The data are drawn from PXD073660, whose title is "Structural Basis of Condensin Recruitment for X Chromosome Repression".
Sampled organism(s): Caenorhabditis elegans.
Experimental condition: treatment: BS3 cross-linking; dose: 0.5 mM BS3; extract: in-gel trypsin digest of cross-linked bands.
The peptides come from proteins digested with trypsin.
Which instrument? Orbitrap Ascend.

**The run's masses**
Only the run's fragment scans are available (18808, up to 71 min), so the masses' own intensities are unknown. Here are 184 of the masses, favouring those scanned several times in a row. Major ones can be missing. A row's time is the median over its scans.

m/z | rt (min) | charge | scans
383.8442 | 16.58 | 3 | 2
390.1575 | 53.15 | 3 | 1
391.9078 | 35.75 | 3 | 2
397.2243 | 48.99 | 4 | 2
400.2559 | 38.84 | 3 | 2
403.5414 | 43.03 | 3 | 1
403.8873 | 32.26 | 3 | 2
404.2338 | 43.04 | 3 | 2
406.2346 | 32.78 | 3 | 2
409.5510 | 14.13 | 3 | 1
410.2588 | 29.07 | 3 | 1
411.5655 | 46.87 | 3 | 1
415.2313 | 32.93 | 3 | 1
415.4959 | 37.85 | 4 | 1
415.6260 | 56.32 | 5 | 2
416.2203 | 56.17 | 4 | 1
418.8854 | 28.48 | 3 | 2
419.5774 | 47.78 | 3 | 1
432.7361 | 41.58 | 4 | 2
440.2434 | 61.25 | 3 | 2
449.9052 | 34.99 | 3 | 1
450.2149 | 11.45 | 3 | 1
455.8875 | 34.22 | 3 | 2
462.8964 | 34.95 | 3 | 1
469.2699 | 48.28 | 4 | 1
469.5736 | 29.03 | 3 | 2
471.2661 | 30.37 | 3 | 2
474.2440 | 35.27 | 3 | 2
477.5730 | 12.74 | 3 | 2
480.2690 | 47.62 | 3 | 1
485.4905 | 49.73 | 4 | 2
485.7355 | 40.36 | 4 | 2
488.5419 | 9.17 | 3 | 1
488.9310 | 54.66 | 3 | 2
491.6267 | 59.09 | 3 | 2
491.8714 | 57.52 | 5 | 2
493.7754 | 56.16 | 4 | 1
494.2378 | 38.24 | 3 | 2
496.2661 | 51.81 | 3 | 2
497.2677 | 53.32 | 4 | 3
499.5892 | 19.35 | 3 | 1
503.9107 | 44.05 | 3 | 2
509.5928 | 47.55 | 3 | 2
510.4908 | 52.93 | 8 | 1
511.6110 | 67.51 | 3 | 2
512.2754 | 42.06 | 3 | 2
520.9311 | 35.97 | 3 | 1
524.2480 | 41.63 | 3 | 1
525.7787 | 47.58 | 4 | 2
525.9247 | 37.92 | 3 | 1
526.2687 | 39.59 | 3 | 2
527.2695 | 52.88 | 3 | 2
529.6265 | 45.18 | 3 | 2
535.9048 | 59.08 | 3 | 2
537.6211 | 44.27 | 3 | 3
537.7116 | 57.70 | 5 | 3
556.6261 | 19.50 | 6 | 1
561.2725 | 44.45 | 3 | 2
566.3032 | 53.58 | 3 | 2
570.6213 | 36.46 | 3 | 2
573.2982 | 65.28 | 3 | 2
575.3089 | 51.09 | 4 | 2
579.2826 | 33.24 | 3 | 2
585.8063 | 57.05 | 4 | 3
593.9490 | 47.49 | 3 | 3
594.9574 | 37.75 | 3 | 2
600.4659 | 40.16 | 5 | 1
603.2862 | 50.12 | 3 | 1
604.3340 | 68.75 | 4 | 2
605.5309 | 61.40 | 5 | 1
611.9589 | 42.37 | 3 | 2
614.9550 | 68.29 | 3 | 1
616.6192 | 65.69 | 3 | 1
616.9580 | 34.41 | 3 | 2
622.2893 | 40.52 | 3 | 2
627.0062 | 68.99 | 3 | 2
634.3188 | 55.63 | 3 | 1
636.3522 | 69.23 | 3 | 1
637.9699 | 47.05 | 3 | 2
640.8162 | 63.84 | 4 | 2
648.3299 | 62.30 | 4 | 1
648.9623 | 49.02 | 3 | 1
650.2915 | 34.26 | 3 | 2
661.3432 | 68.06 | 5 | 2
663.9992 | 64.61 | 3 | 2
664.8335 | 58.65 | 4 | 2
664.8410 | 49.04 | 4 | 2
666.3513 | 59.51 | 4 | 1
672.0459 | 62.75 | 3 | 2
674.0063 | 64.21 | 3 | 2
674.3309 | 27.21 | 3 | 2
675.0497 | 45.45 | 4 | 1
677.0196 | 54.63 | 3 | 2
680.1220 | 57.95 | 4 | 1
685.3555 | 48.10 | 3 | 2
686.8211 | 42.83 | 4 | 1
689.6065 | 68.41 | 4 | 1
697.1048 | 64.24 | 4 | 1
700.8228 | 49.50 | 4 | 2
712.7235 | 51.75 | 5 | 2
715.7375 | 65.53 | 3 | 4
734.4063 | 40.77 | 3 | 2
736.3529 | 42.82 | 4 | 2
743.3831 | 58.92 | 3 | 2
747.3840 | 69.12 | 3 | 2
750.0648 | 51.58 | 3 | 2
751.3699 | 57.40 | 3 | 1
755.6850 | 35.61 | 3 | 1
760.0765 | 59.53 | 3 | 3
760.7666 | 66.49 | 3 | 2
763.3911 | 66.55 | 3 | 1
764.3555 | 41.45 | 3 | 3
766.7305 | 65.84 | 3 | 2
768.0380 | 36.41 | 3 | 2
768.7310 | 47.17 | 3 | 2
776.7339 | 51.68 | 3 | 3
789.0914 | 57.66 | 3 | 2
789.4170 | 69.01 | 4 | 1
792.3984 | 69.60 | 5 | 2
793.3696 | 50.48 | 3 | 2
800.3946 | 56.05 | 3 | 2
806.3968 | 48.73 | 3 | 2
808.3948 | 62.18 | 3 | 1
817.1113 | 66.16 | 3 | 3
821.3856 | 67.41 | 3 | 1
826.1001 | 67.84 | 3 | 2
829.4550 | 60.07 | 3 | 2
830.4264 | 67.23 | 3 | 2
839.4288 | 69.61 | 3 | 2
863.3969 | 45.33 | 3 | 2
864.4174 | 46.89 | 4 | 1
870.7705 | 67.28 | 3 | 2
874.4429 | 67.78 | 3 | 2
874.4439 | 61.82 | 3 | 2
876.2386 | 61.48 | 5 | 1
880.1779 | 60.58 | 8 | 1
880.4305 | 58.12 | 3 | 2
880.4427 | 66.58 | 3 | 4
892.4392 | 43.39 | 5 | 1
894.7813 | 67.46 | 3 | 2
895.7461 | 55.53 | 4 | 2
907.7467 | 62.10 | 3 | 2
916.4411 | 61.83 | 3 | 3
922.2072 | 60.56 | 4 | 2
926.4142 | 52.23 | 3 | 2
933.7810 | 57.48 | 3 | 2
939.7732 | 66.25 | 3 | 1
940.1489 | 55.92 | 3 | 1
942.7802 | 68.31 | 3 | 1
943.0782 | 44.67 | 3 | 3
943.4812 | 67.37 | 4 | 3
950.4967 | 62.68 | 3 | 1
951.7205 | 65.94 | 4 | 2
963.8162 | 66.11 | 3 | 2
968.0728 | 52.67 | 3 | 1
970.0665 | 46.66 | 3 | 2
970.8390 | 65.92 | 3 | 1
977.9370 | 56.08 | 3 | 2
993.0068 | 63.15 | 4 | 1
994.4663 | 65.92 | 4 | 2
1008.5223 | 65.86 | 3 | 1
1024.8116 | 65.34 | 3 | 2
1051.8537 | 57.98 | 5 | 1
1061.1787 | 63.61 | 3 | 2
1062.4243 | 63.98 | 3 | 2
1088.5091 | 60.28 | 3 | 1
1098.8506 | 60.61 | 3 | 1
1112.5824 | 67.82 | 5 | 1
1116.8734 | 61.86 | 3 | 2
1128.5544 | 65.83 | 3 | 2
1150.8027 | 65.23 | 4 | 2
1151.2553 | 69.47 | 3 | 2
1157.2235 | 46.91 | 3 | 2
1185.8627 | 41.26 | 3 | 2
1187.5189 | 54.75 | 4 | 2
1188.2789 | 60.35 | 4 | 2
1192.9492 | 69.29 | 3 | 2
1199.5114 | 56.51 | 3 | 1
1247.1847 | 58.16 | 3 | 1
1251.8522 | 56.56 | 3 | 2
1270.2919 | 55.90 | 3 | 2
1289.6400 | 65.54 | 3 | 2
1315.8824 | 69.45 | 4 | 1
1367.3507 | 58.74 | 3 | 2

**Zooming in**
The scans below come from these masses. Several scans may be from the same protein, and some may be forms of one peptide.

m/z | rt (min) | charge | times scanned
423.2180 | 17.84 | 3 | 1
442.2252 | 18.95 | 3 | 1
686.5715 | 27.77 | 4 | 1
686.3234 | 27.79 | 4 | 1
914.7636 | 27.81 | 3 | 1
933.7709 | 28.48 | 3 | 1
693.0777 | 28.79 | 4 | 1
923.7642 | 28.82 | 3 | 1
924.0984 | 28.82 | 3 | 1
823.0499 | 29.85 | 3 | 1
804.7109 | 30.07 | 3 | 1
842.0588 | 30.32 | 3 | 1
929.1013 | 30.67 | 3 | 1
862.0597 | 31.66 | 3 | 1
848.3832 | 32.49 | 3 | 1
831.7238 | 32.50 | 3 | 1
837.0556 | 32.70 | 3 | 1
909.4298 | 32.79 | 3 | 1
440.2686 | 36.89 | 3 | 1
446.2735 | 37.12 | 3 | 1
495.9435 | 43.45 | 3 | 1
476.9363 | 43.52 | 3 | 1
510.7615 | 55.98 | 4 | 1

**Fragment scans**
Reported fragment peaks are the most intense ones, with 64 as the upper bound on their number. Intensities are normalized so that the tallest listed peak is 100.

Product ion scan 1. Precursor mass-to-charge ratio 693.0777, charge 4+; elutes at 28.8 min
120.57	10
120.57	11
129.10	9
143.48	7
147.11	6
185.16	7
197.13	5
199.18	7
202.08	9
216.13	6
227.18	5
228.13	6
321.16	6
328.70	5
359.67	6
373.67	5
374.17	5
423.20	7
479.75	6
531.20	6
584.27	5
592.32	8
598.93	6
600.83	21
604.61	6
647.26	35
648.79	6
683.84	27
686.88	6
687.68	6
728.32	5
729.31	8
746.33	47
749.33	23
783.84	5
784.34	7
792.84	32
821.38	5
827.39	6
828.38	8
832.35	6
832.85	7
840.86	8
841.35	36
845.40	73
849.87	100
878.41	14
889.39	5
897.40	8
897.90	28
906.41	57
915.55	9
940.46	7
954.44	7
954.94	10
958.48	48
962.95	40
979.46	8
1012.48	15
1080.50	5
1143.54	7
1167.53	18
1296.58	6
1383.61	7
Identified fragments: no ion series assigned
First choice: unidentified

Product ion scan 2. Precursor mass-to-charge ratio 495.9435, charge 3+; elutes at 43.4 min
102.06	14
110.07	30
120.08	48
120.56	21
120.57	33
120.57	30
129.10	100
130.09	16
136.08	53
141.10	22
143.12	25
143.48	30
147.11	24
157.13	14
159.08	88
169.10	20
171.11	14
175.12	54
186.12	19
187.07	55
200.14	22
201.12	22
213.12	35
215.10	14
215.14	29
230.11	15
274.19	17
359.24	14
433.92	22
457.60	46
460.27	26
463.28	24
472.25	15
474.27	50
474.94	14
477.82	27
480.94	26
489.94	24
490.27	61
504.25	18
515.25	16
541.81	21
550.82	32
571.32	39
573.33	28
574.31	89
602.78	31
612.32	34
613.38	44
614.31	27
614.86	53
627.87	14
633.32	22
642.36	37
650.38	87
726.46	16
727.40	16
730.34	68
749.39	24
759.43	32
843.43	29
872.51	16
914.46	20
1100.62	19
Identified fragments:
- y1 +R, 175.12
- y2 +V, 274.19
- y3 +W, 460.27
- y4 +N, 574.31
- y5 +K[+57.0215], 759.43
- y6 +L, 872.51
- y8 +EV, 1100.62
- y8++, 550.82
- y9++ +K, 614.86
- y10++ +A, 650.38
- y10+++, 433.92
- y11+++ +A, 457.60
- b2 +DA, 187.07
- b5 +AKE, 515.25
- b6 +V, 614.31
- b7 +L, 727.40
- y8-H2O++, 541.81
- a2, 159.08
- a3, 230.11
- precursor-H2O+++, 489.94
- precursor-NH3+++, 490.27
- E immonium, 102.06
First choice: DAAKEVLK[+57.0215]NWVR - probable, 90%

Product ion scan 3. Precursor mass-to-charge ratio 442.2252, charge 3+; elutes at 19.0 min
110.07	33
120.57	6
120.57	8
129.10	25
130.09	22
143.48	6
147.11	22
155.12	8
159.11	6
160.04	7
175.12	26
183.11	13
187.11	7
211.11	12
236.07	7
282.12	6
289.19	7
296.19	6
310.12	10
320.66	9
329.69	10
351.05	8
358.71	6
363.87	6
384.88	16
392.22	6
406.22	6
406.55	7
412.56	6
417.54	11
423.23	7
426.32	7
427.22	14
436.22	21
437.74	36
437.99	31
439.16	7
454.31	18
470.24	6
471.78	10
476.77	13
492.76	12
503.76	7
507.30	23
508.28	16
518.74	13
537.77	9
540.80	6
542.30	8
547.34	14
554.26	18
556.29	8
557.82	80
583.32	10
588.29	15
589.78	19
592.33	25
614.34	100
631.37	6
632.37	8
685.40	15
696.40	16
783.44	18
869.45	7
Identified fragments:
- y1 +K, 147.11
- y3 +AA, 289.19
- y9++, 508.28
- y10+++ +H, 384.88
- b2 +[+57.0215]-DH, 310.12
- b3 +E, 439.16
- b8++, 518.74
- b9++ +A, 554.26
- b10++ +A, 589.78
- y1-H2O, 129.10
- y1-NH3, 130.09
- y5-H2O, 542.30
- a2, 282.12
- precursor-H2O+++, 436.22
- H immonium, 110.07
First choice: [+57.0215]-DHEVNIRDAAK - unlikely, 30%; or DH[+57.0215]EVNIRDAAK - unlikely, 25%; or D[+57.0215]HEVNIRDAAK - unlikely, 10%; or something unlisted - unlikely, 35%
These differ only in where the modification sits.

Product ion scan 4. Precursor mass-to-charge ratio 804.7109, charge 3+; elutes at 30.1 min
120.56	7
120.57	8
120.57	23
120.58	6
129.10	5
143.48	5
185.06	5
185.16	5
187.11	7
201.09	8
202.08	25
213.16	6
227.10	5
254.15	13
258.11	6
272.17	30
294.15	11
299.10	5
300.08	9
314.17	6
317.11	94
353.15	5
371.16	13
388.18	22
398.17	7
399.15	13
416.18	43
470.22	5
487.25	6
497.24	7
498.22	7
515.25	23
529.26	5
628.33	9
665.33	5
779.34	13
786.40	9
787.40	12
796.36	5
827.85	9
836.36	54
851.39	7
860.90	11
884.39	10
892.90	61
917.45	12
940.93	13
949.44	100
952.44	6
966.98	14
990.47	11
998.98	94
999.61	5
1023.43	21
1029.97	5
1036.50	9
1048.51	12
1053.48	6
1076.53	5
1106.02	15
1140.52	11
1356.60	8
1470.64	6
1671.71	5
Identified fragments:
- y2 +M[+15.9949]K, 294.15
- y5 +ENK, 665.33
- y7 +GE, 851.39
- y8 +T, 952.44
- y9 +T, 1053.48
- y10 +S, 1140.52
- y12 +SE, 1356.60
- y13 +N, 1470.64
- y14++ +S, 779.34
- y15 +N, 1671.71
- y15++, 836.36
- y16++ +L, 892.90
- y17++ +I, 949.44
- y18++ +V, 998.98
- y19++ +V, 1048.51
- y20++ +D, 1106.02
- b2 +SN, 202.08
- b3 +D, 317.11
- b4 +V, 416.18
- b5 +V, 515.25
- b6 +I, 628.33
- y1-H2O, 129.10
- y7-CH4SO, 787.40
- y15-NH3++, 827.85
- y16-CH4SO++, 860.90
- y16-NH3++, 884.39
- y17-CH4SO++, 917.45
- y17-NH3++, 940.93
- y18-CH4SO++, 966.98
- b2-NH3, 185.06
- b3-H2O, 299.10
- b3-NH3, 300.08
- b4-H2O, 398.17
- b4-NH3, 399.15
- b5-H2O, 497.24
- b5-NH3, 498.22
- a4, 388.18
- a5, 487.25
- internal-VI-CO, 185.16
- internal-VI, 213.16
- internal-DVV, 314.17
First choice: SNDVVILNSNSESTTGEENKM[+15.9949]K - confident, 99%

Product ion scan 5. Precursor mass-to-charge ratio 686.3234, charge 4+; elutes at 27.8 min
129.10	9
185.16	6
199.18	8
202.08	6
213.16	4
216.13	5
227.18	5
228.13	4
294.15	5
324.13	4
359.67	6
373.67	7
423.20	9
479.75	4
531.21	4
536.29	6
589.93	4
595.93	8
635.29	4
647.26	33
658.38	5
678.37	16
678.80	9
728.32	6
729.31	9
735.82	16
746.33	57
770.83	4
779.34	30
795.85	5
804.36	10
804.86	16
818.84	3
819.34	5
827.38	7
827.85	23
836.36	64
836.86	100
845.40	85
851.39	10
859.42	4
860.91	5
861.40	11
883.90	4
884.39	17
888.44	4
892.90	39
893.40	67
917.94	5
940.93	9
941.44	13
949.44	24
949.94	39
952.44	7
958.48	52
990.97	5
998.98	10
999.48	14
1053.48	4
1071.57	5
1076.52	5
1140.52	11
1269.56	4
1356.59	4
Relative to scan 4, this peptide measures about 330.15 Da heavier. Recurring here: scan 4's y9, y10, y12, y14++, y15++, y16++, y17++ and y18++. Moved by the same mass: scan 4's b3 to 647.26 (b6 here), b4 to 746.33 (b7 here), b5 to 845.40 (b8 here), b6 to 958.48 (b9 here).
Identified fragments:
- y2 +M[+15.9949]K, 294.15
- y4 +NK, 536.29
- y7 +GEE, 851.39
- y8 +T, 952.44
- y9 +T, 1053.48
- y10 +S, 1140.52
- y11 +E, 1269.56
- y11++, 635.29
- y12 +S, 1356.59
- y12++, 678.80
- y13++ +N, 735.82
- y14++ +S, 779.34
- y15++ +N, 836.36
- y16++ +L, 892.90
- y17++ +I, 949.44
- y18++ +V, 998.98
- b2 +SK, 216.13
- b6, 647.26
- b6++, 324.13
- b7 +V, 746.33
- b7++, 373.67
- b8 +V, 845.40
- b8++, 423.20
- b9 +I, 958.48
- b9++, 479.75
- b10 +L, 1071.57
- y1-H2O, 129.10
- y8-CH4SO, 888.44
- y10-CH4SO, 1076.52
- y14-NH3++, 770.83
- y15-CH4SO++, 804.36
- y15-NH3++, 827.85
- y16-CH4SO++, 860.91
- y16-H2O++, 883.90
- y16-NH3++, 884.39
- y17-NH3++, 940.93
- b7-H2O, 728.32
- b7-NH3, 729.31
- internal-VI-CO, 185.16
- internal-IL-CO, 199.18
- internal-SN, 202.08
- internal-VI, 213.16
- internal-IL, 227.18
- internal-LN, 228.13
- y15-CH4SO++ isotope, 804.86
- y15++ isotope, 836.86
- y16-CH4SO++ isotope, 861.40
- y16++ isotope, 893.40
- y17-NH3++ isotope, 941.44
- y17++ isotope, 949.94
- y18++ isotope, 999.48
First choice: SKDSNDVVILNSNSESTTGEENKM[+15.9949]K - confident, 99%

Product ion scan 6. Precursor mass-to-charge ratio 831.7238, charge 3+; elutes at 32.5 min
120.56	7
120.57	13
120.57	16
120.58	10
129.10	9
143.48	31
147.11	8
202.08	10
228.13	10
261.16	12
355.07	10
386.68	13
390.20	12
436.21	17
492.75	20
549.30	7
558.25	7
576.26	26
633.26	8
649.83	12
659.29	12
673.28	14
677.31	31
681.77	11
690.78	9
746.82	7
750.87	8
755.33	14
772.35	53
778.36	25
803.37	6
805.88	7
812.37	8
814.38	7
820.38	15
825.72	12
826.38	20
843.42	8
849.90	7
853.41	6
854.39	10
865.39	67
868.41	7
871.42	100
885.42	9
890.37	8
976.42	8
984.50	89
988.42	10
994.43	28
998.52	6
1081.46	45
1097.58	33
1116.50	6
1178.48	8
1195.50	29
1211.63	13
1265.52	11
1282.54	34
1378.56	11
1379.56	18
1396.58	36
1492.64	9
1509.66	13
Identified fragments:
- y1 +K, 147.11
- y2 +N, 261.16
- y3 +E, 390.20
- y5 +GE, 576.26
- y6 +T, 677.31
- y7 +T, 778.36
- y8 +S, 865.39
- y9 +E, 994.43
- y10 +S, 1081.46
- y11 +N, 1195.50
- y12 +S, 1282.54
- y13 +N, 1396.58
- y14 +L, 1509.66
- y14++, 755.33
- b5, 558.25
- b6 +D, 673.28
- b7 +V, 772.35
- b7++, 386.68
- b8 +V, 871.42
- b8++, 436.21
- b9 +I, 984.50
- b9++, 492.75
- b10 +L, 1097.58
- b10++, 549.30
- b11 +N, 1211.63
- b12++ +S, 649.83
- y1-H2O, 129.10
- y9-H2O, 976.42
- y11-NH3, 1178.48
- y12-NH3, 1265.52
- y12-NH3++, 633.26
- y13-H2O, 1378.56
- y13-NH3, 1379.56
- y14-NH3, 1492.64
- y14-NH3++, 746.82
- y15-NH3++, 803.37
- b8-H2O, 853.41
- b8-NH3, 854.39
- b15-H2O++, 805.88
- b16-NH3++, 849.90
- a8, 843.42
- precursor-H2O+++, 825.72
- internal-SN, 202.08
- internal-LN, 228.13
First choice: [+26.0157]-SKDSNDVVILNSNSESTTGEENK - possible, 55%; or something unlisted - possible, 45%

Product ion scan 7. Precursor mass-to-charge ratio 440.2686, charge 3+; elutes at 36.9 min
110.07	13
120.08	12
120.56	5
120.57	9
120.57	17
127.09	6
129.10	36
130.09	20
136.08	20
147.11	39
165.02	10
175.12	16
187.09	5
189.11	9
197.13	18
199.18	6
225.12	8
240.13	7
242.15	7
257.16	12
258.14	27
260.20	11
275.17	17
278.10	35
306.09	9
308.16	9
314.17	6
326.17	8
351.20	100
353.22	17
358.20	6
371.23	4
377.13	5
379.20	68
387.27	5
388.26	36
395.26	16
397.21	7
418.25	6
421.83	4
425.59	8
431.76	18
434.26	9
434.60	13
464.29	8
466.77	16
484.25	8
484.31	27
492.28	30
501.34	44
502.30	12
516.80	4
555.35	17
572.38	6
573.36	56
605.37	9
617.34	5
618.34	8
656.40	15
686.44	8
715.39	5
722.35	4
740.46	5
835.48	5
Identified fragments: no ion series assigned
First choice: none found

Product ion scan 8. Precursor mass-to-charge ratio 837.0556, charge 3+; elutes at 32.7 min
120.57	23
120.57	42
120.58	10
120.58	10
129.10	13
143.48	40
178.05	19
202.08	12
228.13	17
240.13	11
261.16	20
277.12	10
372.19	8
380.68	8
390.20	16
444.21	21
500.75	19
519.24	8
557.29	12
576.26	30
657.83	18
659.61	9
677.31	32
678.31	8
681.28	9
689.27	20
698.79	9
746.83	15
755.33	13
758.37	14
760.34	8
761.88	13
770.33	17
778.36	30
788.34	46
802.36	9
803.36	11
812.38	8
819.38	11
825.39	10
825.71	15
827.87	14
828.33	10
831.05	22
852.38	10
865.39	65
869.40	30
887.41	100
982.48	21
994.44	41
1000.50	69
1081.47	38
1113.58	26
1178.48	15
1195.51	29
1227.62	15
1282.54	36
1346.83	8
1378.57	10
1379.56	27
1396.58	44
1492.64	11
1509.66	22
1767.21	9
Identified fragments:
- y2 +NK, 261.16
- y3 +E, 390.20
- y4 +E, 519.24
- y5 +G, 576.26
- y6 +T, 677.31
- y7 +T, 778.36
- y8 +S, 865.39
- y9 +E, 994.44
- y10 +S, 1081.47
- y11 +N, 1195.51
- y12 +S, 1282.54
- y13 +N, 1396.58
- y13++, 698.79
- y14 +L, 1509.66
- y14++, 755.33
- b6, 689.27
- b7 +V, 788.34
- b8 +V, 887.41
- b8++, 444.21
- b9 +I, 1000.50
- b9++, 500.75
- b10 +L, 1113.58
- b10++, 557.29
- b11 +N, 1227.62
- b12++ +S, 657.83
- b14++ +NS, 758.37
- y1-H2O, 129.10
- y3-H2O, 372.19
- y7-H2O, 760.34
- y7-H2O++, 380.68
- y11-NH3, 1178.48
- y13-H2O, 1378.57
- y13-NH3, 1379.56
- y14-NH3, 1492.64
- y15-NH3++, 803.36
- b2-H2O, 240.13
- b2-H2O++, 120.57
- b7-H2O, 770.33
- b8-H2O, 869.40
- b9-H2O, 982.48
- precursor-H2O+++, 831.05
- internal-SN, 202.08
- internal-LN, 228.13
First choice: [+42.0106]-SKDSNDVVILNSNSESTTGEENK - possible, 60%; or something unlisted - possible, 40%

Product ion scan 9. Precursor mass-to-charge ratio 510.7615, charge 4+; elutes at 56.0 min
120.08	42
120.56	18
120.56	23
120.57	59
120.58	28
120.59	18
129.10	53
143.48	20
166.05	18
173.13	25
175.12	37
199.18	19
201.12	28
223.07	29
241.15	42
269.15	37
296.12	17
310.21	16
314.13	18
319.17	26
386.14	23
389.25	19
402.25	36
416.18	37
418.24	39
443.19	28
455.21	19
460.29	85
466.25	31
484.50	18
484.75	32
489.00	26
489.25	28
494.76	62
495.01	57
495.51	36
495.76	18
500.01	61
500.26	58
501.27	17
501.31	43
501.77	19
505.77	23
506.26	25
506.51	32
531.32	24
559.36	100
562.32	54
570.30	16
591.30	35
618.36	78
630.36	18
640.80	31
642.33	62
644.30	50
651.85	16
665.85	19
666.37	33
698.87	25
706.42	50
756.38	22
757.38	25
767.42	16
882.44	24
Identified fragments:
- y1 +R, 175.12
- y3 +NI, 402.25
- y4 +V, 501.31
- y5 +E, 630.36
- y6 +H, 767.42
- y7 +D, 882.44
- y8++ +K, 505.77
- y9++ +L, 562.32
- y10++ +C[+57.0215], 642.33
- y11++ +L, 698.87
- y11+++, 466.25
- y12++ +D, 756.38
- y14+++ +M[+15.9949]L, 591.30
- b2 +[+26.0157]-IE, 269.15
- b3 +M[+15.9949], 416.18
- b5 +LD, 644.30
- b6 +L, 757.38
- a2, 241.15
- precursor-CH4SO++++, 494.76
- precursor-H2O++++, 506.26
- precursor-NH3++++, 506.51
- precursor-CH4SO++++ isotope, 495.01
First choice: [+26.0157]-IEM[+15.9949]LDLC[+57.0215]LKDHEVNIR - probable, 85%; or something unlisted - unlikely, 15%

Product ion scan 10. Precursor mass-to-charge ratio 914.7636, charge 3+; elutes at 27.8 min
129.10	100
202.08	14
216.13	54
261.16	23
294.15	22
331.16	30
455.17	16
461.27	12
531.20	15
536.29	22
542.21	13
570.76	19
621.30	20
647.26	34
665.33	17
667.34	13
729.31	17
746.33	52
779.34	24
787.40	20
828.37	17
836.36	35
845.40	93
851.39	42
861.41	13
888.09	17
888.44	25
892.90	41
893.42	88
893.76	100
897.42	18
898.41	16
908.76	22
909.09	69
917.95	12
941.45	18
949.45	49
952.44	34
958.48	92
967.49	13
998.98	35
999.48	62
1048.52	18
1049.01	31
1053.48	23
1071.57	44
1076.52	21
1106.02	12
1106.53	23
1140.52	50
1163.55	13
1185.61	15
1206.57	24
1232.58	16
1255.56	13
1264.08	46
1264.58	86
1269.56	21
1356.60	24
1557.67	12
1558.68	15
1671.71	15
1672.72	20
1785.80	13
The same neutral mass as scan 5, in a different charge state and at about the same time. Recurring here: scan 5's y10, y11, y12, y14++, y15++, y16++, y17++ and y18++.
Identified fragments:
- y2 +M[+15.9949]K, 294.15
- y4 +NK, 536.29
- y5 +E, 665.33
- y7 +GE, 851.39
- y8 +T, 952.44
- y10 +ST, 1140.52
- y10++, 570.76
- y11 +E, 1269.56
- y12 +S, 1356.60
- y14 +SN, 1557.67
- y14++, 779.34
- y15 +N, 1671.71
- y15++, 836.36
- y16++ +L, 892.90
- y17++ +I, 949.45
- y18++ +V, 998.98
- y19++ +V, 1048.52
- y20++ +D, 1106.02
- y22++ +SN, 1206.57
- y23++ +D, 1264.08
- b2 +SK, 216.13
- b3 +D, 331.16
- b6 +SND, 647.26
- b7 +V, 746.33
- b8 +V, 845.40
- b9 +I, 958.48
- b10 +L, 1071.57
- b11 +N, 1185.61
- y1-H2O, 129.10
- y8-CH4SO, 888.44
- y10-CH4SO, 1076.52
- y23-NH3++, 1255.56
- b7-NH3, 729.31
- b8-NH3, 828.37
- b9-NH3, 941.45
- precursor-H2O+++, 908.76
- precursor-NH3+++, 909.09
- internal-SN, 202.08
- y18++ isotope, 999.48
- y19++ isotope, 1049.01
- y20++ isotope, 1106.53
- y23++ isotope, 1264.58
- y14 isotope, 1558.68
- y15 isotope, 1672.72
First choice: SKDSNDVVILNSNSESTTGEENKM[+15.9949]K - confident, 99%

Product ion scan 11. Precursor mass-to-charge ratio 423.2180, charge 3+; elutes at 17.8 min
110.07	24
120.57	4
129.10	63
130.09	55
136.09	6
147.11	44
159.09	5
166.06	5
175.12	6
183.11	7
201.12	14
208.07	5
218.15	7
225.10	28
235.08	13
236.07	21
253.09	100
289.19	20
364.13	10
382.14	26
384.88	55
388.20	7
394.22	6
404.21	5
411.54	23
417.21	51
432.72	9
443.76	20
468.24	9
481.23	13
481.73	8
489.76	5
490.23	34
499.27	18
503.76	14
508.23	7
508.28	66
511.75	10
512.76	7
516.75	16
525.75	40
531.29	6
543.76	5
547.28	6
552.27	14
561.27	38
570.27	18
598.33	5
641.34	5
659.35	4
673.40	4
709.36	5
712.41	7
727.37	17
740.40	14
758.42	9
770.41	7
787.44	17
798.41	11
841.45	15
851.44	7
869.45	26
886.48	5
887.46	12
Identified fragments:
- y1 +K, 147.11
- y2 +A, 218.15
- y3 +A, 289.19
- y4 +D, 404.21
- y6 +IR, 673.40
- y7 +N, 787.44
- y7++, 394.22
- y8++ +V, 443.76
- y9++ +E, 508.28
- y10+++ +H, 384.88
- b2 +DH, 253.09
- b3 +E, 382.14
- b7++, 432.72
- b8++ +D, 490.23
- b9++ +A, 525.75
- b10++ +A, 561.27
- y1-H2O, 129.10
- y1-NH3, 130.09
- y2-NH3, 201.12
- y7-NH3, 770.41
- y9-H2O++, 499.27
- b2-H2O, 235.08
- b3-H2O, 364.13
- b9-H2O++, 516.75
- b10-H2O++, 552.27
- a2, 225.10
- precursor-H2O+++, 417.21
- H immonium, 110.07
First choice: DHEVNIRDAAK - confident, 99%

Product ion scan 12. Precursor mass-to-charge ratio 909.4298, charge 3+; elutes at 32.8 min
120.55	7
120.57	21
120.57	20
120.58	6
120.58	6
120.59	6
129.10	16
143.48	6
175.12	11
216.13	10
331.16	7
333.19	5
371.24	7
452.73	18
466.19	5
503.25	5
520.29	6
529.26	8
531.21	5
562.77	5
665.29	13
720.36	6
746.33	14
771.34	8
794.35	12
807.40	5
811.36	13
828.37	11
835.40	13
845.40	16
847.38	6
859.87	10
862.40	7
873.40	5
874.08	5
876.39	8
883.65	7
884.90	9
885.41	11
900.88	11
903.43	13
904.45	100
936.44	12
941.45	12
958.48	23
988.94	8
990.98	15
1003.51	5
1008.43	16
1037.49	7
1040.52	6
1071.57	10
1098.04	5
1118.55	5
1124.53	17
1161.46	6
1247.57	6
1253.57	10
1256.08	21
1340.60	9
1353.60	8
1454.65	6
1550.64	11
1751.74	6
Relative to scan 5, this peptide measures about 16.00 Da lighter. Shared peaks include that scan's b2, b7, b8, b9 and b10. Moved by the same mass: that scan's y4 to 520.29, y7 to 835.40, y8 to 936.44, y9 to 1037.49, y10 to 1124.53.
Identified fragments:
- y4, 520.29
- y7 +GEE, 835.40
- y8 +T, 936.44
- y9 +T, 1037.49
- y10 +S, 1124.53
- y10++, 562.77
- y11 +E, 1253.57
- y12 +S, 1340.60
- y13 +N, 1454.65
- y14++ +S, 771.34
- y15++ +N, 828.37
- y16++ +L, 884.90
- y17++ +I, 941.45
- y18++ +V, 990.98
- y19++ +V, 1040.52
- y20++ +D, 1098.04
- y23++ +DSN, 1256.08
- b2 +SK, 216.13
- b3 +D, 331.16
- b7, 746.33
- b8 +V, 845.40
- b9 +I, 958.48
- b10 +L, 1071.57
- y1-H2O, 129.10
- y16-NH3++, 876.39
- y23-NH3++, 1247.57
- precursor-H2O+++, 903.43
- y16++ isotope, 885.41
First choice: SKDSNDVVILNSNSESTTGEENKMK - confident, 99%

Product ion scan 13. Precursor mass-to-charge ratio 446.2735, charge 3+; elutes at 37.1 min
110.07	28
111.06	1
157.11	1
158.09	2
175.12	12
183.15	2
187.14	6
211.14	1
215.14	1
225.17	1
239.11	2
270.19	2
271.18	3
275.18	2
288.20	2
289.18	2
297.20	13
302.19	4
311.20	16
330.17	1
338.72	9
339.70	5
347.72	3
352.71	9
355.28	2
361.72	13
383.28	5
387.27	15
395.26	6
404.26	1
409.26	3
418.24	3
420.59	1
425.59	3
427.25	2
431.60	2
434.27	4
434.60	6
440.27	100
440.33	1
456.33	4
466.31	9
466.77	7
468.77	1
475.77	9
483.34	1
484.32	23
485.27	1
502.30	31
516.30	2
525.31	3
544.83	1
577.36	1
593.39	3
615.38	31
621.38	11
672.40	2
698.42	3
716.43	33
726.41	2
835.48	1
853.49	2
Identified fragments:
- y1 +R, 175.12
- y2 +I, 288.20
- y3 +V, 387.27
- y4 +D, 502.30
- y5 +L, 615.38
- y6 +T, 716.43
- y7 +H, 853.49
- y7++, 427.25
- b2 +RL, 270.19
- b3 +I, 383.28
- b4 +T, 484.32
- b5 +H, 621.38
- b5++, 311.20
- b6++ +T, 361.72
- b8++ +LD, 475.77
- b9++ +V, 525.31
- y1-H2O, 157.11
- y1-NH3, 158.09
- y2-NH3, 271.18
- y4-NH3, 485.27
- y6-H2O, 698.42
- y7-H2O, 835.48
- y7-H2O++, 418.24
- y8-H2O++, 468.77
- b4-H2O, 466.31
- b5-H2O++, 302.19
- b6-H2O++, 352.71
- b7-H2O++, 409.26
- b8-H2O++, 466.77
- b9-H2O++, 516.30
- a3, 355.28
- a4, 456.33
- a5, 593.39
- precursor-H2O+++, 440.27
- internal-IT-CO, 187.14
- internal-IT, 215.14
- internal-TH, 239.11
- internal-TLD, 330.17
- H immonium, 110.07
First choice: RLITHTLDVIR - confident, 99%

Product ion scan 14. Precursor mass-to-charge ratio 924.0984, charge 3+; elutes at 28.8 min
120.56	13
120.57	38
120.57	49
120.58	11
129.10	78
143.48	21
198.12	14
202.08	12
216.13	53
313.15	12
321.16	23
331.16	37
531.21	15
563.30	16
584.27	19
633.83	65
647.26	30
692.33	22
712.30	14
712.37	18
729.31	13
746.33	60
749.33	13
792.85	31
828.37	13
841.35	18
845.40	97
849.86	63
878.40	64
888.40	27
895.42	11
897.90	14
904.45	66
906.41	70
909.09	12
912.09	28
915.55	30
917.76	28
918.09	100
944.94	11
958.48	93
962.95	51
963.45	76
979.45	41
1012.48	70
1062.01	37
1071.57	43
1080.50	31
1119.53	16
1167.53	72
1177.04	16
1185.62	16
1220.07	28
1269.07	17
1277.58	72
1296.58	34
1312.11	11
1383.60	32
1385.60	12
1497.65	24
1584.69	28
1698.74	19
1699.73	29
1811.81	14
Identified fragments:
- y21++, 1177.04
- b2 +SK, 216.13
- b3 +D, 331.16
- b6 +SND, 647.26
- b7 +V, 746.33
- b8 +V, 845.40
- b9 +I, 958.48
- b10 +L, 1071.57
- y1-H2O, 129.10
- y15-H2O++, 841.35
- y16-H2O++, 897.90
- y23-H2O++, 1269.07
- b2-H2O, 198.12
- b3-H2O, 313.15
- b7-NH3, 729.31
- b8-NH3, 828.37
- precursor-H2O+++, 918.09
First choice: SKDSNDVVILNSNSESTT[+27.9949]GEENKM[+15.9949]K - unlikely, 10%; or SKDSNDVVILNSNS[+27.9949]ESTTGEENKM[+15.9949]K - unlikely, 5%; or SKDSNDVVILNSNSEST[+27.9949]TGEENKM[+15.9949]K - unlikely, 5%; or SKDSNDVVILNSNSES[+27.9949]TTGEENKM[+15.9949]K - unlikely, 5%; or something unlisted - likely, 75%
These differ only in where the modification sits.

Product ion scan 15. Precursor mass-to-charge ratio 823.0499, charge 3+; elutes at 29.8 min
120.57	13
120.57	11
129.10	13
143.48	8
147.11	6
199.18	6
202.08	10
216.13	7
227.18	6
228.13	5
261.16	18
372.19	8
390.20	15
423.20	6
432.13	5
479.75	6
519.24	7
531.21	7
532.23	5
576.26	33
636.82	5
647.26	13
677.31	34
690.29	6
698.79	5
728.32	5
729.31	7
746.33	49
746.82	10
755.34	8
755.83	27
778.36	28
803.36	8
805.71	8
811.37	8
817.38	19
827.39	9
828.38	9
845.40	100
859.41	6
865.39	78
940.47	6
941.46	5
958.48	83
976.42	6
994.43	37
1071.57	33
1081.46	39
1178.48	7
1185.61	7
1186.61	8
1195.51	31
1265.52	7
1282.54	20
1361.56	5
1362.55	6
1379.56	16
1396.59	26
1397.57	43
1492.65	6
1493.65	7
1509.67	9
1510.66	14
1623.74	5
Compared with scan 12, the neutral mass is about 259.14 Da lighter. Recurring here: that scan's b2, b7, b8, b9 and b10. Moved by the same mass: scan 12's y4 to 261.16 (y2 here), y7 to 576.26 (y5 here), y8 to 677.31 (y6 here), y9 to 778.36 (y7 here), y10 to 865.39 (y8 here).
Identified fragments:
- y1 +K, 147.11
- y2 +N, 261.16
- y3 +E, 390.20
- y4 +E, 519.24
- y5 +G, 576.26
- y6 +T, 677.31
- y7 +T, 778.36
- y8 +S, 865.39
- y9 +E, 994.43
- y10 +S, 1081.46
- y11 +N, 1195.51
- y12 +S, 1282.54
- y13 +N, 1396.59
- y13++, 698.79
- y14 +L, 1509.67
- y14++, 755.34
- b2 +SK, 216.13
- b5 +DSN, 532.23
- b6 +D, 647.26
- b7 +V, 746.33
- b8 +V, 845.40
- b8++, 423.20
- b9 +I, 958.48
- b9++, 479.75
- b10 +L, 1071.57
- b11 +N, 1185.61
- b12++ +S, 636.82
- y1-H2O, 129.10
- y3-H2O, 372.19
- y9-H2O, 976.42
- y11-NH3, 1178.48
- y12-NH3, 1265.52
- y13-NH3, 1379.56
- y13-NH3++, 690.29
- y14-NH3, 1492.65
- y14-NH3++, 746.82
- y15-NH3++, 803.36
- b7-H2O, 728.32
- b7-NH3, 729.31
- b8-H2O, 827.39
- b8-NH3, 828.38
- b9-H2O, 940.47
- b9-NH3, 941.46
- precursor-NH3+++, 817.38
- internal-IL-CO, 199.18
- internal-SN, 202.08
- internal-IL, 227.18
- internal-LN, 228.13
- internal-DSND, 432.13
- b11 isotope, 1186.61
- y14-NH3 isotope, 1493.65
- y14 isotope, 1510.66
First choice: SKDSNDVVILNSNSESTTGEENK - confident, 99%

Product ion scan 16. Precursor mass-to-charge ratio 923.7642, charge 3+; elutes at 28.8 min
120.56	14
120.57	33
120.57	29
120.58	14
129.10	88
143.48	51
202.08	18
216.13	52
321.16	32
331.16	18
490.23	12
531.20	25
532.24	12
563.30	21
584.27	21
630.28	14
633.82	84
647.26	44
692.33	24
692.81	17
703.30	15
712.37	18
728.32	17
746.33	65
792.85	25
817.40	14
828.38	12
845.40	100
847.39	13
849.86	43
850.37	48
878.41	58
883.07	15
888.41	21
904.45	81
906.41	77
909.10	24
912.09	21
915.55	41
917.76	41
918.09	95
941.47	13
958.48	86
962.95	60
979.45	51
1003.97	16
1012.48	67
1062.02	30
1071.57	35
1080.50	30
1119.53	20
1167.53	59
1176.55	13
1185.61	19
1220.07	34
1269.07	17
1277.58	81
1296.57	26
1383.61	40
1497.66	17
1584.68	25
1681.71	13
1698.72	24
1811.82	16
Identified fragments: no ion series assigned
First choice: unknown

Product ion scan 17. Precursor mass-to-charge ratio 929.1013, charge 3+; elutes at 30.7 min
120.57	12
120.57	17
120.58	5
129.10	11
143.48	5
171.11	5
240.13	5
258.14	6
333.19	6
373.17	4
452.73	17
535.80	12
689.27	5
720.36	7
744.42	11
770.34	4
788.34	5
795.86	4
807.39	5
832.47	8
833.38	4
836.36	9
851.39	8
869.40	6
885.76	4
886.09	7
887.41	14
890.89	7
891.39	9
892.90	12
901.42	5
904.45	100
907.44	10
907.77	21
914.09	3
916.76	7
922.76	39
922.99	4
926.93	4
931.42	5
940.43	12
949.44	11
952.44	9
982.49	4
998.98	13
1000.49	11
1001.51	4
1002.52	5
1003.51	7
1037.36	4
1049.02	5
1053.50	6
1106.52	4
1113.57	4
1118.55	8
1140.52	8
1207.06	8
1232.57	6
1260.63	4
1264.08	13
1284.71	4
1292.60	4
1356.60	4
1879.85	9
Identified fragments:
- y7, 851.39
- y8 +T, 952.44
- y9 +T, 1053.50
- y10 +S, 1140.52
- y12 +SE, 1356.60
- y15++ +NSN, 836.36
- y16++ +L, 892.90
- y17++ +I, 949.44
- y18++ +V, 998.98
- y23++, 1264.08
- y1-H2O, 129.10
- y7-H2O, 833.38
- y12-CH4SO, 1292.60
- y14-H2O++, 770.34
- y17-H2O++, 940.43
- precursor-CH4SO+++, 907.77
First choice: SK[+43.0058]DSNDVVILNSNSESTTGEENKM[+15.9949]K - possible, 40%; or something unlisted - possible, 60%

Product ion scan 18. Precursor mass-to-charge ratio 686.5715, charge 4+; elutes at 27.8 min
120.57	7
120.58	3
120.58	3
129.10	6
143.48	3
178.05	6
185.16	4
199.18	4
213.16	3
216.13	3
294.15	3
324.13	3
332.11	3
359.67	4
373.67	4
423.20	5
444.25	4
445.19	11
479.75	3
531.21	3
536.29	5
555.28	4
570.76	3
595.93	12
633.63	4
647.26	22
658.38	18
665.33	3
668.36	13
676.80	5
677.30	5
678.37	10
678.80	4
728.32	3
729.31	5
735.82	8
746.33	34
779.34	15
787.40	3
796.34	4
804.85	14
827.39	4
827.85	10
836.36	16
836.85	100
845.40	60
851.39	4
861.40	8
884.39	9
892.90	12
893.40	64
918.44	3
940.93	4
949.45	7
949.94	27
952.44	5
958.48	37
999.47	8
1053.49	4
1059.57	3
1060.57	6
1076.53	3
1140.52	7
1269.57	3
Compared with scan 10, this peptide measures about 0.99 Da heavier. Recurring here: scan 10's y4, y5, y7, y8, y10, y10++, y11 and y14++. Shifted by that mass, divided by the ion's charge: that scan's y15++ to 836.85, y16++ to 893.40, y17++ to 949.94, y18++ to 999.47.
Identified fragments:
- y2 +M[+15.9949]K, 294.15
- y4 +NK, 536.29
- y5 +E, 665.33
- y7 +GE, 851.39
- y8 +T, 952.44
- y9 +T, 1053.49
- y10 +S, 1140.52
- y10++, 570.76
- y11 +E, 1269.57
- y12++ +S, 678.80
- y13++ +N, 735.82
- y14++ +S, 779.34
- y15++ +N[+0.9840], 836.85
- y16++ +L, 893.40
- y16+++, 595.93
- y17++ +I, 949.94
- y17+++, 633.63
- y18++ +V, 999.47
- b2 +SK, 216.13
- b6, 647.26
- b6++, 324.13
- b7 +V, 746.33
- b7++, 373.67
- b8 +V, 845.40
- b8++, 423.20
- b9 +I, 958.48
- b9++, 479.75
- y1-H2O, 129.10
- y10-CH4SO, 1076.53
- y15-CH4SO++, 804.85
- y15-H2O++, 827.85
- y16-CH4SO++, 861.40
- y16-H2O++, 884.39
- y17-H2O++, 940.93
- b7-H2O, 728.32
- b7-NH3, 729.31
- b8-H2O, 827.39
- internal-VI-CO, 185.16
- internal-VI, 213.16
First choice: SKDSNDVVILN[+0.9840]SNSESTTGEENKM[+15.9949]K - probable, 95%

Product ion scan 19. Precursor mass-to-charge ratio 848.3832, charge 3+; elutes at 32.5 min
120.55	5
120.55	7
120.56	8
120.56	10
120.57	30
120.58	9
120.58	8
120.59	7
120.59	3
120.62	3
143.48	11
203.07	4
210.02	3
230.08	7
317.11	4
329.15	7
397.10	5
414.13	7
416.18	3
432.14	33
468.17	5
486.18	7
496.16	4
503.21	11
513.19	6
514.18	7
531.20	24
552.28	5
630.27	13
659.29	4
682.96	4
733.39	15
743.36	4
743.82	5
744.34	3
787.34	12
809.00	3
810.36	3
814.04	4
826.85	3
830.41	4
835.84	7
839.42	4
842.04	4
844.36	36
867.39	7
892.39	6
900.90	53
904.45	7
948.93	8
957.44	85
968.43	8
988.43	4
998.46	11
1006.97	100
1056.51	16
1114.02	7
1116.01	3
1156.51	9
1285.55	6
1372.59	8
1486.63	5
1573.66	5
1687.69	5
Identified fragments:
- y4, 552.28
- y6 +EE, 810.36
- y7 +G, 867.39
- y8 +T, 968.43
- y10 +ST, 1156.51
- y11 +E, 1285.55
- y12 +S, 1372.59
- y13 +N, 1486.63
- y13++, 743.82
- y14 +S, 1573.66
- y14++, 787.34
- y15 +N, 1687.69
- y15++, 844.36
- y16++ +L, 900.90
- y17++ +I, 957.44
- y18++ +V, 1006.97
- y19++ +V, 1056.51
- y20++ +D, 1114.02
- b2 +DS, 203.07
- b3 +N, 317.11
- b4 +D, 432.14
- b5 +V, 531.20
- b6 +V, 630.27
- b7 +I, 743.36
- y15-NH3++, 835.84
- y16-NH3++, 892.39
- y17-NH3++, 948.93
- y18-NH3++, 998.46
- b4-H2O, 414.13
- b5-H2O, 513.19
- b5-NH3, 514.18
- b8-NH3, 839.42
- a5, 503.21
- internal-ND, 230.08
- internal-NDV, 329.15
- internal-SNDV, 416.18
First choice: DSNDVVILNSNSESTTGEENKM[+31.9898]K - probable, 90%

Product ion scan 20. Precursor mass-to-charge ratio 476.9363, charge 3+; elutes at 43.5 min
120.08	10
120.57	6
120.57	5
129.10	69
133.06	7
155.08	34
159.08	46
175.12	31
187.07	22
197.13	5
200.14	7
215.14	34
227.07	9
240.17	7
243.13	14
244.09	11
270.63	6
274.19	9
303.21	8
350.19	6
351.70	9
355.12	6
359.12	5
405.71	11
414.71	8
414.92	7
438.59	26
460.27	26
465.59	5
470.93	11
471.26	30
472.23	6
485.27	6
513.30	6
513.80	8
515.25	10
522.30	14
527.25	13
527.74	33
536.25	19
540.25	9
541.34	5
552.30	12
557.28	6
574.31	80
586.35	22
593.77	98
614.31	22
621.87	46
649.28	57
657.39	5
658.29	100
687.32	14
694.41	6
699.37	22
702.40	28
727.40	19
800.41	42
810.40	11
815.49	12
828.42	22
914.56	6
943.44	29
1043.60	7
Relative to scan 2, the neutral mass is about 57.02 Da lighter. Shared peaks include scan 2's b2, b5, b6, b7, y1, y2, y3 and y4. Shifted by that mass, divided by the ion's charge: scan 2's y5 to 702.40, y6 to 815.49, y8 to 1043.60, y8++ to 522.30, y9++ to 586.35.
Identified fragments:
- y1 +R, 175.12
- y2 +V, 274.19
- y3 +W, 460.27
- y4 +N, 574.31
- y5 +K, 702.40
- y5++, 351.70
- y6 +L, 815.49
- y7 +V, 914.56
- y8 +E, 1043.60
- y8++, 522.30
- y9++ +K, 586.35
- y10++ +A, 621.87
- y10+++, 414.92
- y11++ +A, 657.39
- y11+++, 438.59
- b2 +DA, 187.07
- b5 +AKE, 515.25
- b6 +V, 614.31
- b7 +L, 727.40
- b9++ +KN, 485.27
- y4-NH3, 557.28
- y8-H2O++, 513.30
- a2, 159.08
- precursor-H2O+++, 470.93
- precursor-NH3+++, 471.26
First choice: DAAKEVLKNWVR - confident, 99%

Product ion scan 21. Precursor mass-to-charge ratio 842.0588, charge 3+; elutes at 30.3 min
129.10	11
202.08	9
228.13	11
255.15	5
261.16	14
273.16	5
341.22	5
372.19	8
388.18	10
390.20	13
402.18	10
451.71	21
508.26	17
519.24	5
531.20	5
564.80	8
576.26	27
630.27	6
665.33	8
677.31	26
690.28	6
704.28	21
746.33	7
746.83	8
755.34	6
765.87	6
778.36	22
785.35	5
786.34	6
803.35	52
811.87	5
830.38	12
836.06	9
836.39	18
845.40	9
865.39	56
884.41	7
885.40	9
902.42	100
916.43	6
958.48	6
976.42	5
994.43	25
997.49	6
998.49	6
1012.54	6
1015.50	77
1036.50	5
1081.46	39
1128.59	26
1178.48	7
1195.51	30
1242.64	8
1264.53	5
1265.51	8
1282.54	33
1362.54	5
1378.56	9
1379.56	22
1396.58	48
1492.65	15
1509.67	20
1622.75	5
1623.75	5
Relative to scan 15, the neutral mass is about 57.03 Da heavier. The peaks in common include that scan's y8, y9, y10, y11, y12, y13, y14 and y14++. Shifted by that mass, divided by the ion's charge: scan 15's b2 to 273.16, b6 to 704.28, b7 to 803.35, b8 to 902.42, b8++ to 451.71.
Identified fragments:
- y2 +NK, 261.16
- y3 +E, 390.20
- y4 +E, 519.24
- y5 +G, 576.26
- y6 +T, 677.31
- y7 +T, 778.36
- y8 +S, 865.39
- y9 +E, 994.43
- y10 +S, 1081.46
- y11 +N, 1195.51
- y12 +S, 1282.54
- y13 +N, 1396.58
- y14 +L, 1509.67
- y14++, 755.34
- y15 +I, 1622.75
- y15++, 811.87
- b2 +SK[+57.0215], 273.16
- b3 +D, 388.18
- b6 +SND, 704.28
- b7 +V, 803.35
- b7++, 402.18
- b8 +V, 902.42
- b8++, 451.71
- b9 +I, 1015.50
- b9++, 508.26
- b10 +L, 1128.59
- b10++, 564.80
- b11 +N, 1242.64
- b12++ +S, 665.33
- b14++ +NS, 765.87
- y1-H2O, 129.10
- y3-H2O, 372.19
- y9-H2O, 976.42
- y11-NH3, 1178.48
- y12-H2O, 1264.53
- y12-NH3, 1265.51
- y13-H2O, 1378.56
- y13-NH3, 1379.56
- y13-NH3++, 690.28
- y14-NH3, 1492.65
- y14-H2O++, 746.33
- y14-NH3++, 746.83
- b2-H2O, 255.15
- b7-H2O, 785.35
- b8-H2O, 884.41
- b8-NH3, 885.40
- b9-H2O, 997.49
- b9-NH3, 998.49
- precursor-H2O+++, 836.06
- precursor-NH3+++, 836.39
- internal-SN, 202.08
- internal-LN, 228.13
- internal-ILN, 341.22
- y15 isotope, 1623.75
First choice: SK[+57.0215]DSNDVVILNSNSESTTGEENK - possible, 50%; or [+57.0215]-SKDSNDVVILNSNSESTTGEENK - unlikely, 20%; or something unlisted - unlikely, 30%
These differ only in where the modification sits.

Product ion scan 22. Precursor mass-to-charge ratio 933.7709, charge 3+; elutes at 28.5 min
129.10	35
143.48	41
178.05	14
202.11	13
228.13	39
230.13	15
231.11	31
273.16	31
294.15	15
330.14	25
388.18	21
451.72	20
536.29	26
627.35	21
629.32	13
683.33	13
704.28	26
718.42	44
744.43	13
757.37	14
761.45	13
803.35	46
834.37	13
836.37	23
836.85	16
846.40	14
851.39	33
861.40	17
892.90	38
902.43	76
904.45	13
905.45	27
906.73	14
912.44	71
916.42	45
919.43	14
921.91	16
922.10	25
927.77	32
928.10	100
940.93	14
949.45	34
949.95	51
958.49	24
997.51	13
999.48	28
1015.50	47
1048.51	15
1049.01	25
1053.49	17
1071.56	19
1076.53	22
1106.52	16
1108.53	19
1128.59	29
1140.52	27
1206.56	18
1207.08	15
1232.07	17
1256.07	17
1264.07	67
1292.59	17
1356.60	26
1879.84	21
Compared with scan 10, the neutral mass is about 57.02 Da heavier. The peaks in common include that scan's y10, y12, y15++, y16++, y17++, y19++, y22++ and y23++. Moved by the same mass: scan 10's b2 to 273.16, b3 to 388.18, b6 to 704.28, b7 to 803.35, b8 to 902.43.
Identified fragments:
- y2 +M[+15.9949]K, 294.15
- y4 +NK, 536.29
- y7 +GEE, 851.39
- y9 +TT, 1053.49
- y10 +S, 1140.52
- y12 +SE, 1356.60
- y15++ +NSN, 836.37
- y16++ +L, 892.90
- y17++ +I, 949.45
- y19++ +VV, 1048.51
- y22++ +SND, 1206.56
- y23++ +D, 1264.07
- b2 +SK[+57.0215], 273.16
- b3 +D, 388.18
- b6 +SND, 704.28
- b7 +V, 803.35
- b8 +V, 902.43
- b8++, 451.72
- b9 +I, 1015.50
- b10 +L, 1128.59
- y1-H2O, 129.10
- y7-NH3, 834.37
- y12-CH4SO, 1292.59
- y17-NH3++, 940.93
- precursor-CH4SO+++, 912.44
- precursor-H2O+++, 927.77
- precursor-NH3+++, 928.10
- internal-LN, 228.13
- y17++ isotope, 949.95
- y19++ isotope, 1049.01
First choice: SK[+57.0215]DSNDVVILNSNSESTTGEENKM[+15.9949]K - likely, 65%; or something unlisted - unlikely, 35%

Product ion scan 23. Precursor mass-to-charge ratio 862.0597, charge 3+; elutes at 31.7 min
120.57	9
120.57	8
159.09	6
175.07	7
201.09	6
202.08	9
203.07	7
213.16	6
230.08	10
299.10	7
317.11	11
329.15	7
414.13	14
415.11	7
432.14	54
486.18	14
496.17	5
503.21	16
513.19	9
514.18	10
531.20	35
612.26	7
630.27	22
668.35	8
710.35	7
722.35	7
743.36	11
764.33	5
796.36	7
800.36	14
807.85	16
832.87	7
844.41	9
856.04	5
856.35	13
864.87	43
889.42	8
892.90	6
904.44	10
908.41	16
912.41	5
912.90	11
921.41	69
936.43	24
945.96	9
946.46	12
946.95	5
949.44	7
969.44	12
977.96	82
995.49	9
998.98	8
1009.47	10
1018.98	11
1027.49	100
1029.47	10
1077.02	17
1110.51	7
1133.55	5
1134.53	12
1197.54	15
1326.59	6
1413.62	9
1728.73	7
Identified fragments:
- y5, 722.35
- y7 +GE, 908.41
- y8 +T, 1009.47
- y9 +T, 1110.51
- y10 +S, 1197.54
- y11 +E, 1326.59
- y12 +S, 1413.62
- y13++ +N, 764.33
- y14++ +S, 807.85
- y15 +N, 1728.73
- y15++, 864.87
- y16++ +L, 921.41
- y17++ +I, 977.96
- y18++ +V, 1027.49
- y19++ +V, 1077.02
- y20++ +D, 1134.53
- b2 +DS, 203.07
- b3 +N, 317.11
- b4 +D, 432.14
- b5 +V, 531.20
- b6 +V, 630.27
- b7 +I, 743.36
- y7-CH4SO, 844.41
- y10-CH4SO, 1133.55
- y15-CH4SO++, 832.87
- y15-NH3++, 856.35
- y16-CH4SO++, 889.42
- y16-H2O++, 912.41
- y16-NH3++, 912.90
- y17-NH3++, 969.44
- y18-CH4SO++, 995.49
- y18-NH3++, 1018.98
- b3-H2O, 299.10
- b4-H2O, 414.13
- b4-NH3, 415.11
- b5-H2O, 513.19
- b5-NH3, 514.18
- b6-H2O, 612.26
- a2, 175.07
- a5, 503.21
- internal-SN, 202.08
- internal-VI, 213.16
- internal-ND, 230.08
- internal-NDV, 329.15
First choice: DSNDVVILNSNSESTTGEENK[+57.0215]M[+15.9949]K - possible, 50%; or DSNDVVILNSNSESTTGEE[+57.0215]NKM[+15.9949]K - unlikely, 20%; or something unlisted - unlikely, 30%
These differ only in where the modification sits.

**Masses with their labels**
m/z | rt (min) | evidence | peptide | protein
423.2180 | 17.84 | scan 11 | DHEVNIRDAAK | capg-1
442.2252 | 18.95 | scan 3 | [+57.0215]-DHEVNIRDAAK (only a guess) | capg-1, if the peptide is right
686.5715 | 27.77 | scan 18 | SKDSNDVVILN[+0.9840]SNSESTTGEENKM[+15.9949]K | capg-1
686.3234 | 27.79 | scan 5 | SKDSNDVVILNSNSESTTGEENKM[+15.9949]K | capg-1
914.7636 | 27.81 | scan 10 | SKDSNDVVILNSNSESTTGEENKM[+15.9949]K | capg-1
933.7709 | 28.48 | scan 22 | SK[+57.0215]DSNDVVILNSNSESTTGEENKM[+15.9949]K (uncertain) | capg-1, if the peptide is right
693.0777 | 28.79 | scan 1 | unknown | -
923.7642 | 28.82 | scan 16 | unknown | -
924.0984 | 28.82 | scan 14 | SKDSNDVVILNSNSESTT[+27.9949]GEENKM[+15.9949]K (only a guess) | capg-1, if the peptide is right
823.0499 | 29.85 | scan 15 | SKDSNDVVILNSNSESTTGEENK | capg-1
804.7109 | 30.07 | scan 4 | SNDVVILNSNSESTTGEENKM[+15.9949]K | capg-1
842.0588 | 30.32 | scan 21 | SK[+57.0215]DSNDVVILNSNSESTTGEENK (uncertain) | capg-1, if the peptide is right
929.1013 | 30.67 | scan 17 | SK[+43.0058]DSNDVVILNSNSESTTGEENKM[+15.9949]K (only a guess) | capg-1, if the peptide is right
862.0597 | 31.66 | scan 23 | DSNDVVILNSNSESTTGEENK[+57.0215]M[+15.9949]K (only a guess) | capg-1, if the peptide is right
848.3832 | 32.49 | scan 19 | DSNDVVILNSNSESTTGEENKM[+31.9898]K | capg-1
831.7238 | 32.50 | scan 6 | [+26.0157]-SKDSNDVVILNSNSESTTGEENK (uncertain) | capg-1, if the peptide is right
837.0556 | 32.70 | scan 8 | [+42.0106]-SKDSNDVVILNSNSESTTGEENK (uncertain) | capg-1, if the peptide is right
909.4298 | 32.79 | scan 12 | SKDSNDVVILNSNSESTTGEENKMK | capg-1
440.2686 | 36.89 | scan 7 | unknown | -
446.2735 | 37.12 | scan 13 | RLITHTLDVIR | capg-1
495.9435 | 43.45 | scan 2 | DAAKEVLK[+57.0215]NWVR | capg-1
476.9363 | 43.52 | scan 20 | DAAKEVLKNWVR | capg-1
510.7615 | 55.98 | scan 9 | [+26.0157]-IEM[+15.9949]LDLC[+57.0215]LKDHEVNIR | capg-1

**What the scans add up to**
- Scans 2, 4, 5, 9, 10, 11, 12, 13, 15, 18, 19 and 20: 8 peptides of Condensin complex subunit capg-1 (capg-1, G5EFJ4). These scans cover residues 341-368, 380-404 and 433-443 of its 1153 residues. Scans 3, 6, 8, 14, 17, 21, 22 and 23 may belong here too.